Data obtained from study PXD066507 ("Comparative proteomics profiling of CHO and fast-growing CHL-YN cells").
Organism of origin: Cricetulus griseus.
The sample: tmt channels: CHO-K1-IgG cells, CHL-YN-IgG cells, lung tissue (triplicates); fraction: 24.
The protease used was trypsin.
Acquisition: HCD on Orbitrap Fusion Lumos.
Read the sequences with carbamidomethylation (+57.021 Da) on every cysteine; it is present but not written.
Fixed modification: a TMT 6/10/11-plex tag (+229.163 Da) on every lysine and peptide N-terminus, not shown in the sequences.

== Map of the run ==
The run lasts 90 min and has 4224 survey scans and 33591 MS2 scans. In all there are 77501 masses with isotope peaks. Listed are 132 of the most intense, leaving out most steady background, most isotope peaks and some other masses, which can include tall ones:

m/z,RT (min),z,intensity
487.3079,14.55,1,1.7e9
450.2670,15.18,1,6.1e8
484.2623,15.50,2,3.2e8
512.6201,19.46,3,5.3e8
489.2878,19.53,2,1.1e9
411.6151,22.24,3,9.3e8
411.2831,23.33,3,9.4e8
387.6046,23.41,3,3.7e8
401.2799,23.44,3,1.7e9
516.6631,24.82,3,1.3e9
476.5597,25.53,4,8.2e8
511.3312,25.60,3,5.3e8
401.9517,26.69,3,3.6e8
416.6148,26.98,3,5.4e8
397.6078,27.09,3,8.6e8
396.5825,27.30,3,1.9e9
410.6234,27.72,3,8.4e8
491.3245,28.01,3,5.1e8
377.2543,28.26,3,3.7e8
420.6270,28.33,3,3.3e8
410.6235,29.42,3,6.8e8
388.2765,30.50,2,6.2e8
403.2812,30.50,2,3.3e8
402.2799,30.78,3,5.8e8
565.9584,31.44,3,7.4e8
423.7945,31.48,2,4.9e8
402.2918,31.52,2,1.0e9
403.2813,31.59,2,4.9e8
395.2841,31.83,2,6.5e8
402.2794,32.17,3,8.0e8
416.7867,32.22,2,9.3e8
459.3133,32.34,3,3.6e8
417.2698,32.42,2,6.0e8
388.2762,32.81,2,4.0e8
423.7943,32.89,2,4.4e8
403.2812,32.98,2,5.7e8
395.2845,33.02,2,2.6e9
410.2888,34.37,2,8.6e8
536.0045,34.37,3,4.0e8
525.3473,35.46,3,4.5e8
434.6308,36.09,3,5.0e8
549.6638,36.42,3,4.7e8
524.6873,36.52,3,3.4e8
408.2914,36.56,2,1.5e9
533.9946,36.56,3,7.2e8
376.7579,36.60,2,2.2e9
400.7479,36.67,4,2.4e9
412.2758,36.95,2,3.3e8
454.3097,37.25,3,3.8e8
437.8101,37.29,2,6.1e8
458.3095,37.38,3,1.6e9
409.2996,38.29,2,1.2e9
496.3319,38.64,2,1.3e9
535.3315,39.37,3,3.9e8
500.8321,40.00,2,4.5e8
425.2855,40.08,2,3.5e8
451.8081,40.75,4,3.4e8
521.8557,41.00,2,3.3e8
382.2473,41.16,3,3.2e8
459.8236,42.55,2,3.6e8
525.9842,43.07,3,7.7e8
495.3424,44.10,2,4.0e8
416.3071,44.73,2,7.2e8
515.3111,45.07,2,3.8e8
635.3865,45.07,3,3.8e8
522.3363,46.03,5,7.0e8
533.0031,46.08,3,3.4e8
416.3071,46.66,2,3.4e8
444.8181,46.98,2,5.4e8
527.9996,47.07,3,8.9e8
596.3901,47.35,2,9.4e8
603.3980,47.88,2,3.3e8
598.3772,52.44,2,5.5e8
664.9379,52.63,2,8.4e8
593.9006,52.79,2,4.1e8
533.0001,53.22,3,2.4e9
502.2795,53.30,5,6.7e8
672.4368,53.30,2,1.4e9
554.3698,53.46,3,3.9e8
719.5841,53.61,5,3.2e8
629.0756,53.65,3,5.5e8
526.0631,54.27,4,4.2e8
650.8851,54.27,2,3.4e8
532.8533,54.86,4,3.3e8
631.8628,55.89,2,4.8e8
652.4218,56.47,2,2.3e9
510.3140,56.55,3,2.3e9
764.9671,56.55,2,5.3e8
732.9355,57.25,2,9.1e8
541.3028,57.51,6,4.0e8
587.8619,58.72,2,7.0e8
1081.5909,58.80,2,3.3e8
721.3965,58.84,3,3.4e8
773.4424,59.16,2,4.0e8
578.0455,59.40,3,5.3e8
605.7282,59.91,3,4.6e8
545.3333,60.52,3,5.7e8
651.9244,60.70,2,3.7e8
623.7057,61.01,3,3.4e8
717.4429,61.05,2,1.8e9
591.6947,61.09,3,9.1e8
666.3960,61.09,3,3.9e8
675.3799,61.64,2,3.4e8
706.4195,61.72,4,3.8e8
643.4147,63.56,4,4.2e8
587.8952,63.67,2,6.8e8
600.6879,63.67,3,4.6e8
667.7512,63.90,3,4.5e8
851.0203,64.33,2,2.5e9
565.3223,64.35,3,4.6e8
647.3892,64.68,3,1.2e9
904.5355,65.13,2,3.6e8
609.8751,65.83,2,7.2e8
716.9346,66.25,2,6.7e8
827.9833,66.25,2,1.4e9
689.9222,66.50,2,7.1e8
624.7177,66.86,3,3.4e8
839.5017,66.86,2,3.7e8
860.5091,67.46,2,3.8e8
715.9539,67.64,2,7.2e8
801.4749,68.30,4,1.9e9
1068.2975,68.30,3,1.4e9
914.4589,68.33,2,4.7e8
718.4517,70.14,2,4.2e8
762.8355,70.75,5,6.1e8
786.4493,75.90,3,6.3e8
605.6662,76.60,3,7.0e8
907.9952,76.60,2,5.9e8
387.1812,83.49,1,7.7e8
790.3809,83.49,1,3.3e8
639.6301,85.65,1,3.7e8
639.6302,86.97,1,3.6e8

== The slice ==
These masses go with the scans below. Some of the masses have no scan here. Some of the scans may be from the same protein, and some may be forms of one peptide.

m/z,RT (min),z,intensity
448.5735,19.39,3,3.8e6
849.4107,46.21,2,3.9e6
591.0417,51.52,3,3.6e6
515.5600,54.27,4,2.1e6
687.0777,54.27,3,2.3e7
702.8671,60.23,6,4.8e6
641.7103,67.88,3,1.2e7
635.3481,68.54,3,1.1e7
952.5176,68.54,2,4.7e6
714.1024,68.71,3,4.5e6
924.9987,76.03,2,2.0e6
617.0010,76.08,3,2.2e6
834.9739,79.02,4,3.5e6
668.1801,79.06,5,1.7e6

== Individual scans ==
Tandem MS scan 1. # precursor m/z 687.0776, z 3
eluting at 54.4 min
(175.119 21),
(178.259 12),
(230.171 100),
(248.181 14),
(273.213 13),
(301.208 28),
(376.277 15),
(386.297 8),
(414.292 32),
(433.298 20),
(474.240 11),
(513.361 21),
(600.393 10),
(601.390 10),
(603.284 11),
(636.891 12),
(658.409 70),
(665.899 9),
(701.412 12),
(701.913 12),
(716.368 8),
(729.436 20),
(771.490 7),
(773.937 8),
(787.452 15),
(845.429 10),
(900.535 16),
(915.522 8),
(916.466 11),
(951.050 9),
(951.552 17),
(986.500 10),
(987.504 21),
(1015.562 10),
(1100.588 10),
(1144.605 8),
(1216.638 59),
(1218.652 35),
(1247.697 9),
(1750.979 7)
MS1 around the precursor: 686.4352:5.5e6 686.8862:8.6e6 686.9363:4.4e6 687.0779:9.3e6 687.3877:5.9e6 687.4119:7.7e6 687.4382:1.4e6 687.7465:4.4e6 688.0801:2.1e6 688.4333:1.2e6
Likeliest peptide: ALVSEWKEPQGK
Estimated confidence: 99%
Source protein: DNA damage-binding protein 1 (Ddb1, A0A9J7FL88)
Ions assigned: tag ion at 230.171, a1 at 273.213, b1 at 301.208, y1 at 376.277, a2 at 386.297, b2 at 414.292, y2 at 433.298, b3 at 513.361, b4 at 600.393, b7^2 at 636.891, y4 at 658.409, y7^2 at 665.899, b8^2 at 701.412, b8^2 13C at 701.913, b5 at 729.436, y9^2 at 773.937, y5 at 787.452, b6 at 915.522

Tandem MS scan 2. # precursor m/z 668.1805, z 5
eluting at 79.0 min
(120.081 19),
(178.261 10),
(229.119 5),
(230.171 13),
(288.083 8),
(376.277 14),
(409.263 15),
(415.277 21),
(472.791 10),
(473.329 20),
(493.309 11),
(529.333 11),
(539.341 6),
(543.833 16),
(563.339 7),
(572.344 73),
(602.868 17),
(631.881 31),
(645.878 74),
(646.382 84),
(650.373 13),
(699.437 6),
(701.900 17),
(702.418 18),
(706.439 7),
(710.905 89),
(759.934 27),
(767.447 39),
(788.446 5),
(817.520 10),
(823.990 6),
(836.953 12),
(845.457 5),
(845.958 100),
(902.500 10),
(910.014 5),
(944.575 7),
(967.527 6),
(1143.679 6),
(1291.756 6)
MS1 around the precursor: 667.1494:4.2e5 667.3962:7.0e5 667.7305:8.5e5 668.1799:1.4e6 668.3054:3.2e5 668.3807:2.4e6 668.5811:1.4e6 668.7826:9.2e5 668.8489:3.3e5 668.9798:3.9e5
Likeliest peptide: KTEPATGFIDGDLIESFLDISRPK
Estimated confidence: 99%
Source protein: DNA damage-binding protein 1 (Ddb1, A0A9J7FL88)
Ions assigned: imm(F) at 120.081, internal ID at 229.119, tag ion at 230.171, internal DGD at 288.083, y1 at 376.277, b3^2 at 409.263, y5^2 at 415.277, y6^2 at 472.791, y2 at 473.329, b5^2 at 493.309, y7^2 at 529.333, b6^2 at 543.833, b7-18^2 at 563.339, b7^2 at 572.344, y8^2 at 602.868, b8^2 at 645.878, y9^2 at 646.382, y4-17 at 699.437, y10-18^2 at 701.900, b9^2 at 702.418, y10^2 at 710.905, b10^2 at 759.934, y11^2 at 767.447, b11^2 at 788.446, b3 at 817.520, y12^2 at 823.990, b12-18^2 at 836.953, b12^2 at 845.958, b13^2 at 902.500, y14^2 at 910.014, y6 at 944.575, y15^2 at 967.527, b7 at 1143.679, y9 at 1291.756

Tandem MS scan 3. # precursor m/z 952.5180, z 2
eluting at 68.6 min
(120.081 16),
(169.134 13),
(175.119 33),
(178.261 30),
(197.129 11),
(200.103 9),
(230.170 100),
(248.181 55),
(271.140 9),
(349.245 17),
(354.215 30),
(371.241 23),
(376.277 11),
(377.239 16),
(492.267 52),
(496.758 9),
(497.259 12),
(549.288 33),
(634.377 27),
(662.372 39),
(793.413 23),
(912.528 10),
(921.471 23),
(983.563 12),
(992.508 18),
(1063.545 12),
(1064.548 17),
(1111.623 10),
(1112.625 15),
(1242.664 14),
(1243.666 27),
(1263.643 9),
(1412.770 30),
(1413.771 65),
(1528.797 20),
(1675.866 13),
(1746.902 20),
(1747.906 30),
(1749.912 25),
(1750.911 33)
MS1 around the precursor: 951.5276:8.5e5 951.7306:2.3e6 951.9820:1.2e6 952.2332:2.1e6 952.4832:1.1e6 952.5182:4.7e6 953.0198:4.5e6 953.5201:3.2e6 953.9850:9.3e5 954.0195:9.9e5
Likeliest peptide: FDGIMQAAQAASIPVR
Estimated confidence: 99%
Source protein: Hydroxymethylglutaryl-CoA lyase, mitochondrial (Hmgcl, A0A9J7FCZ1)
Ions assigned: imm(F) at 120.081, internal PV-28 at 169.134, y1 at 175.119, internal PV at 197.129, internal QA at 200.103, tag ion at 230.170, internal QAA at 271.140, a1 at 349.245, y3-17 at 354.215, y3 at 371.241, b1 at 377.239, b2 at 492.267, b3 at 549.288, a4 at 634.377, b4 at 662.372, b5 at 793.413, y9 at 912.528, b6 at 921.471, y10 at 983.563, b7 at 992.508, b8 at 1063.545, y11 at 1111.623, y12 at 1242.664, y14 at 1412.770

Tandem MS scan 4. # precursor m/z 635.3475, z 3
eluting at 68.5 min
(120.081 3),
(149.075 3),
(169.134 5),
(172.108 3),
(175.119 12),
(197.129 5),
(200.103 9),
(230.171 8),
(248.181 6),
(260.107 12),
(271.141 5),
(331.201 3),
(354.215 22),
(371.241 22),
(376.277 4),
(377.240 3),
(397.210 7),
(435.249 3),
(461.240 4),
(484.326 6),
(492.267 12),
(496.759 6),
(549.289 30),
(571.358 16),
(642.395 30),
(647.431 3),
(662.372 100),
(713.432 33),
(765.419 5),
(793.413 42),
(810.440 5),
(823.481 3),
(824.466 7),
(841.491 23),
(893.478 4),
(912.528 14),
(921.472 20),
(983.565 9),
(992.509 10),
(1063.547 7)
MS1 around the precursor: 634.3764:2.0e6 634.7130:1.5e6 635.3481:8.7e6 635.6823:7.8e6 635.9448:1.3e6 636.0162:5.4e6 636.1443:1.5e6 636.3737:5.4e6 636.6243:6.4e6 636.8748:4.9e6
Same neutral mass as scan 3, at another charge and at about the same time. The peaks in common include scan 3's b5, b6, b7, b8, y1, y3, y9 and y10.
Likeliest peptide: FDGIMQAAQAASIPVR
Estimated confidence: 99%
Source protein: Hydroxymethylglutaryl-CoA lyase, mitochondrial (Hmgcl, A0A9J7FCZ1)
Ions assigned: imm(F) at 120.081, internal PV-28 at 169.134, internal QA-28 at 172.108, y1 at 175.119, internal PV at 197.129, internal QA at 200.103, tag ion at 230.171, internal MQ at 260.107, internal QAA at 271.141, y3-17 at 354.215, y3 at 371.241, b1 at 377.240, y4 at 484.326, b2 at 492.267, b3 at 549.289, y5 at 571.358, y6 at 642.395, b4 at 662.372, y7 at 713.432, a5 at 765.419, b5 at 793.413, y8-18 at 823.481, y8-17 at 824.466, y8 at 841.491, a6 at 893.478, y9 at 912.528, b6 at 921.472, y10 at 983.565, b7 at 992.509, b8 at 1063.547

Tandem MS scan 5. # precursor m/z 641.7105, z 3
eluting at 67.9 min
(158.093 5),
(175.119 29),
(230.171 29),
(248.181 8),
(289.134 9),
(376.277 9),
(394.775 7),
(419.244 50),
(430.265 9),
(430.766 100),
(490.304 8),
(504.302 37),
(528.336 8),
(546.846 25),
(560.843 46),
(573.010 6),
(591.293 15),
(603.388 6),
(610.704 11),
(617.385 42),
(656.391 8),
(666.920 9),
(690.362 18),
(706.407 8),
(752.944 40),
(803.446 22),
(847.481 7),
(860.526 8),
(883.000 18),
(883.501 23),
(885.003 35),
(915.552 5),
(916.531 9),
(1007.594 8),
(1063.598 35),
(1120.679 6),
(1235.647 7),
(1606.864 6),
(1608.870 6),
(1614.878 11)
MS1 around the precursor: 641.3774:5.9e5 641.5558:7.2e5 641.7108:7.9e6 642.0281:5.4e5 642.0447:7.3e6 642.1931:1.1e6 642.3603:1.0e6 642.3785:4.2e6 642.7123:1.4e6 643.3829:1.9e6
Likeliest peptide: TKGDFILVGDLMR
Estimated confidence: 99%
Source protein: DNA damage-binding protein 1 (Ddb1, A0A9J7FL88)
Ions assigned: y1-17 at 158.093, y1 at 175.119, tag ion at 230.171, y2-17 at 289.134, y3 at 419.244, b4^2 at 430.766, b5^2 at 504.302, b6^2 at 560.843, y5 at 591.293, b7^2 at 617.385, b8^2 at 666.920, y6 at 690.362, b10^2 at 752.944, y7 at 803.446, b4 at 860.526, y8 at 916.531, b5 at 1007.594, y9 at 1063.598, b6 at 1120.679, y11 at 1235.647

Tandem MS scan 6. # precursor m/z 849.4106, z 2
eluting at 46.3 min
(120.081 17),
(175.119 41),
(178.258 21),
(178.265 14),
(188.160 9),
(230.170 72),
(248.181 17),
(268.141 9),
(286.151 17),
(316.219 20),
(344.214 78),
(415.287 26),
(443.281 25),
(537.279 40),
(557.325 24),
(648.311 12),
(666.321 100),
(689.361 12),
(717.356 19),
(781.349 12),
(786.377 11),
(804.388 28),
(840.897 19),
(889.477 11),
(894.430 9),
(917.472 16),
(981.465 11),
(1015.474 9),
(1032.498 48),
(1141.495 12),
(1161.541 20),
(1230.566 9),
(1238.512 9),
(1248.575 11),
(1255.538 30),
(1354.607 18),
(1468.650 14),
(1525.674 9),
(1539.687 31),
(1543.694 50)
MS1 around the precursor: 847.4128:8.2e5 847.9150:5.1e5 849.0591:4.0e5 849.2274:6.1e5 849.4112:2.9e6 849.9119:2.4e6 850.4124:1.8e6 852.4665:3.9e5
Likeliest peptide: NVNCSIDESFQR
Estimated confidence: 99%
Source protein: Hydroxymethylglutaryl-CoA lyase, mitochondrial (Hmgcl, A0A9J7FCZ1)
Ions assigned: imm(F) at 120.081, y1 at 175.119, tag ion at 230.170, y2-17 at 286.151, a1 at 316.219, b1 at 344.214, a2 at 415.287, b2 at 443.281, y4 at 537.279, b3 at 557.325, y5-18 at 648.311, y5 at 666.321, a4 at 689.361, b4 at 717.356, y6 at 781.349, b5-18 at 786.377, b5 at 804.388, precursor-17^2 at 840.897, a6 at 889.477, y7 at 894.430, b6 at 917.472, y8 at 981.465, b7-17 at 1015.474, b7 at 1032.498, y9 at 1141.495, b8 at 1161.541, b9-18 at 1230.566, y10-17 at 1238.512, b9 at 1248.575, y10 at 1255.538, y11 at 1354.607

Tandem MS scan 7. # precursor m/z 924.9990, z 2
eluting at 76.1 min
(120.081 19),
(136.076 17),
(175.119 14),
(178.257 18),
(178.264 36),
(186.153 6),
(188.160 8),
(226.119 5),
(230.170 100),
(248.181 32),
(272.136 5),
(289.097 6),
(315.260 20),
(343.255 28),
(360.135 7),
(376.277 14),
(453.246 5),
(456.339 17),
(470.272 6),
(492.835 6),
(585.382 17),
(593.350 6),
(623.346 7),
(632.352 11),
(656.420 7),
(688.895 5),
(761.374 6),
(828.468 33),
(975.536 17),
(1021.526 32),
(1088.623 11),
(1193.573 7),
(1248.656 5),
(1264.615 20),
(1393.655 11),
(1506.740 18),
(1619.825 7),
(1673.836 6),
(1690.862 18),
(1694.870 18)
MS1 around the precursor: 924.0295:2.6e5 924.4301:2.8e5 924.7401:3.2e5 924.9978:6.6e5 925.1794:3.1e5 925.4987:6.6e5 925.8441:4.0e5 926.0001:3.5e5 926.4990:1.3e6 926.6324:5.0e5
Likeliest peptide: LLEAGDFICQALNR
Estimated confidence: 99%
Source protein: Hydroxymethylglutaryl-CoA lyase, mitochondrial (Hmgcl, A0A9J7FCZ1)
Ions assigned: imm(F) at 120.081, y1 at 175.119, tag ion at 230.170, y2-17 at 272.136, internal CQ at 289.097, a1 at 315.260, b1 at 343.255, internal CQA at 360.135, b2 at 456.339, b3 at 585.382, b4 at 656.420, y6 at 761.374, b6 at 828.468, b7 at 975.536, y8 at 1021.526, b8 at 1088.623, y10 at 1193.573, b9 at 1248.656, y11 at 1264.615, y12 at 1393.655, y13 at 1506.740

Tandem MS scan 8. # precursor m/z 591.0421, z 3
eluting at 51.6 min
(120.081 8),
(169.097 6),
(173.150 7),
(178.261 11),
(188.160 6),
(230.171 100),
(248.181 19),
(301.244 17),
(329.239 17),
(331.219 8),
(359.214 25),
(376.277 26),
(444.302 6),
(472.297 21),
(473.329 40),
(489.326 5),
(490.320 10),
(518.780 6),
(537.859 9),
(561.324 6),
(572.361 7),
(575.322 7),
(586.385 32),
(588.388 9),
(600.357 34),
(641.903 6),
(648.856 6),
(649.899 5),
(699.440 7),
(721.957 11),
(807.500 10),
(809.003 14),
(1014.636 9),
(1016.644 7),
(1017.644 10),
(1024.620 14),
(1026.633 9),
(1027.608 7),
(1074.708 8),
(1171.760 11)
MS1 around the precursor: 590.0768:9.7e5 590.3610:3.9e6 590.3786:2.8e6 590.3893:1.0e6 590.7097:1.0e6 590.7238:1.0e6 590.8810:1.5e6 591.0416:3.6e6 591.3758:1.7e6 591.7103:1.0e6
Likeliest peptide: EIQPPFKPK
Estimated confidence: 99%
Source protein: Protein kinase C (Prkca, A0A8C2LA64)
Ions assigned: imm(F) at 120.081, tag ion at 230.171, a1 at 331.219, b1 at 359.214, y1 at 376.277, a2 at 444.302, b2 at 472.297, y2 at 473.329, y5^2 at 537.859, a3 at 572.361, y6^2 at 586.385, b3 at 600.357, y7-17^2 at 641.903, b7^2 at 649.899, internal PPFK at 699.440, y5 at 1074.708, y6 at 1171.760

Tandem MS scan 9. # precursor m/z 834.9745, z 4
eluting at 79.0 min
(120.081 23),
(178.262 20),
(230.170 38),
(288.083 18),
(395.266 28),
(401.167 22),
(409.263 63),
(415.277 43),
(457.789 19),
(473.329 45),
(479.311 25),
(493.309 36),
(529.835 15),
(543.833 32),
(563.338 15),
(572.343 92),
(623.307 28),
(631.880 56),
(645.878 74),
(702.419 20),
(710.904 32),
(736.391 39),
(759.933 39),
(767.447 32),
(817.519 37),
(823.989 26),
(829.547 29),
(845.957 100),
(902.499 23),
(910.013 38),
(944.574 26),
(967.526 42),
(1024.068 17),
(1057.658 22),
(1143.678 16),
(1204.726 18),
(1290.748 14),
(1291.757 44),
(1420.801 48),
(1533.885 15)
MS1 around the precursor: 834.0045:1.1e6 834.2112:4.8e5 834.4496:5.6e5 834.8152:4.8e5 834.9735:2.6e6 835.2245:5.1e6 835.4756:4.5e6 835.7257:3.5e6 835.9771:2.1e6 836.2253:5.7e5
The same neutral mass as scan 2, at another charge and at about the same time. Shared peaks include that scan's y5^2, y6, y9, y10^2, y11^2, y12^2, y14^2 and y15^2.
Likeliest peptide: KTEPATGFIDGDLIESFLDISRPK
Estimated confidence: 99%
Source protein: DNA damage-binding protein 1 (Ddb1, A0A9J7FL88)
Ions assigned: imm(F) at 120.081, tag ion at 230.170, internal DGD at 288.083, internal IDGD at 401.167, b3^2 at 409.263, y5^2 at 415.277, b4^2 at 457.789, y2 at 473.329, b5^2 at 493.309, b6^2 at 543.833, b7-18^2 at 563.338, b7^2 at 572.343, b8^2 at 645.878, b9^2 at 702.419, y10^2 at 710.904, b10^2 at 759.933, y11^2 at 767.447, b3 at 817.519, y12^2 at 823.989, y5 at 829.547, b12^2 at 845.957, b13^2 at 902.499, y14^2 at 910.013, y6 at 944.574, y15^2 at 967.526, y16^2 at 1024.068, y7 at 1057.658, b7 at 1143.678, y8 at 1204.726, b8 at 1290.748, y9 at 1291.757, y10 at 1420.801, y11 at 1533.885

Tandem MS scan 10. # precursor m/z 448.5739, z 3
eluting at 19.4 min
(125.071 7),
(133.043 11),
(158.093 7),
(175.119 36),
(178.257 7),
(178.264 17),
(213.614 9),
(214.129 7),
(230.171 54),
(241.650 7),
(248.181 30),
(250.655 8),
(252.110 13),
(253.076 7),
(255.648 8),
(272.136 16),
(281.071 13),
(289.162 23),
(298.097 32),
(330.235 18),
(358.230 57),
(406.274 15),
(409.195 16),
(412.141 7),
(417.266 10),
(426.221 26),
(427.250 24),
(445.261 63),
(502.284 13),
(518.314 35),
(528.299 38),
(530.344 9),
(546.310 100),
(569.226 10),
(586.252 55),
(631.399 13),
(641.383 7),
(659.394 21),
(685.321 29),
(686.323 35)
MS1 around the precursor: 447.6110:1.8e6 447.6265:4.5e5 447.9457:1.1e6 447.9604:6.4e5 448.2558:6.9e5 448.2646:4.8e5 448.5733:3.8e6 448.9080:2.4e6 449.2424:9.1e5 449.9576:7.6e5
Likeliest peptide: QSTIVCHNR
Estimated confidence: 99%
Source protein: DNA damage-binding protein 1 (Ddb1, A0A9J7FL88)
Ions assigned: imm(C(cam)) at 133.043, y1-17 at 158.093, y1 at 175.119, y3^2 at 213.614, tag ion at 230.171, internal HN at 252.110, y2-17 at 272.136, y2 at 289.162, internal CH at 298.097, a1 at 330.235, b1 at 358.230, y3-17 at 409.195, internal CHN at 412.141, a2 at 417.266, y3 at 426.221, b2-18 at 427.250, b2 at 445.261, a3 at 518.314, b3-18 at 528.299, b3 at 546.310, y4-17 at 569.226, y4 at 586.252, a4 at 631.399, b4-18 at 641.383, b4 at 659.394, y5 at 685.321

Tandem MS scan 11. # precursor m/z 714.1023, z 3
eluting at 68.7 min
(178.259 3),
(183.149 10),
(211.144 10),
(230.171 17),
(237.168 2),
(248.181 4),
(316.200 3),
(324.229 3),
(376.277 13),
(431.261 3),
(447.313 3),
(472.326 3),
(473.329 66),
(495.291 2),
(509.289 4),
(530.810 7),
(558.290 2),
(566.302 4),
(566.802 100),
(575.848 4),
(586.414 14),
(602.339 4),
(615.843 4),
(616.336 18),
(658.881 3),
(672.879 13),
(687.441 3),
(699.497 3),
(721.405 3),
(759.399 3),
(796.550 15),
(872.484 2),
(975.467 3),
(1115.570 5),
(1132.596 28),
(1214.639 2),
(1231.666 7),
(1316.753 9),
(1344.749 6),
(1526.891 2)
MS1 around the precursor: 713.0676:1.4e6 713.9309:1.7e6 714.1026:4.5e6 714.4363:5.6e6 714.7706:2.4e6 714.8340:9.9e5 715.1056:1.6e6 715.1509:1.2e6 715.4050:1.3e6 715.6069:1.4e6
Likeliest peptide: FRENLQDVLPILPK
Estimated confidence: 99%
Source protein: SEC14-like protein 4 (H671_1g2877, A0A061ILN2)
Ions assigned: internal LP-28 at 183.149, internal LP at 211.144, tag ion at 230.171, y2^2 at 237.168, internal LPI at 324.229, y1 at 376.277, y2 at 473.329, b6^2 at 509.289, b7-17^2 at 558.290, b7^2 at 566.802, y3 at 586.414, b8^2 at 616.336, b9^2 at 672.879, y4 at 699.497, b10^2 at 721.405, b4-17 at 759.399, y5 at 796.550, b5-17 at 872.484, b7-17 at 1115.570, b7 at 1132.596, b8-17 at 1214.639, b8 at 1231.666, a9 at 1316.753, b9 at 1344.749

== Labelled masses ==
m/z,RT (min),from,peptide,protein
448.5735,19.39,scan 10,QSTIVCHNR,Ddb1
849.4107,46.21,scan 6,NVNCSIDESFQR,Hmgcl
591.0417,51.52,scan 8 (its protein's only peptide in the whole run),EIQPPFKPK,Prkca (rests on one peptide)
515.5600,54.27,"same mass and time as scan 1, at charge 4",ALVSEWKEPQGK,Ddb1
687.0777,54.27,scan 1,ALVSEWKEPQGK,Ddb1
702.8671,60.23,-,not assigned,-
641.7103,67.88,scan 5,TKGDFILVGDLMR,Ddb1
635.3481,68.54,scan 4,FDGIMQAAQAASIPVR,Hmgcl
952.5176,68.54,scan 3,FDGIMQAAQAASIPVR,Hmgcl
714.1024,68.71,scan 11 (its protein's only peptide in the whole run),FRENLQDVLPILPK,SEC14-like protein 4 (A0A061ILN2) (rests on one peptide)
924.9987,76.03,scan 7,LLEAGDFICQALNR,Hmgcl
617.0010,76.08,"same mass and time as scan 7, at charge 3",LLEAGDFICQALNR,Hmgcl
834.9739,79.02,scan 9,KTEPATGFIDGDLIESFLDISRPK,Ddb1
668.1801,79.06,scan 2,KTEPATGFIDGDLIESFLDISRPK,Ddb1

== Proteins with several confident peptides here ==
- Scans 1, 2, 5, 9 and 10: 4 peptides of DNA damage-binding protein 1 (Ddb1, A0A9J7FL88). These scans cover residues 267-275, 497-508, 928-940 and 1093-1116 of its 1152 residues.
- Scans 3, 4, 6 and 7: 3 peptides of Hydroxymethylglutaryl-CoA lyase, mitochondrial (Hmgcl, A0A9J7FCZ1). These scans cover residues 147-174 and 308-321 of its 334 residues.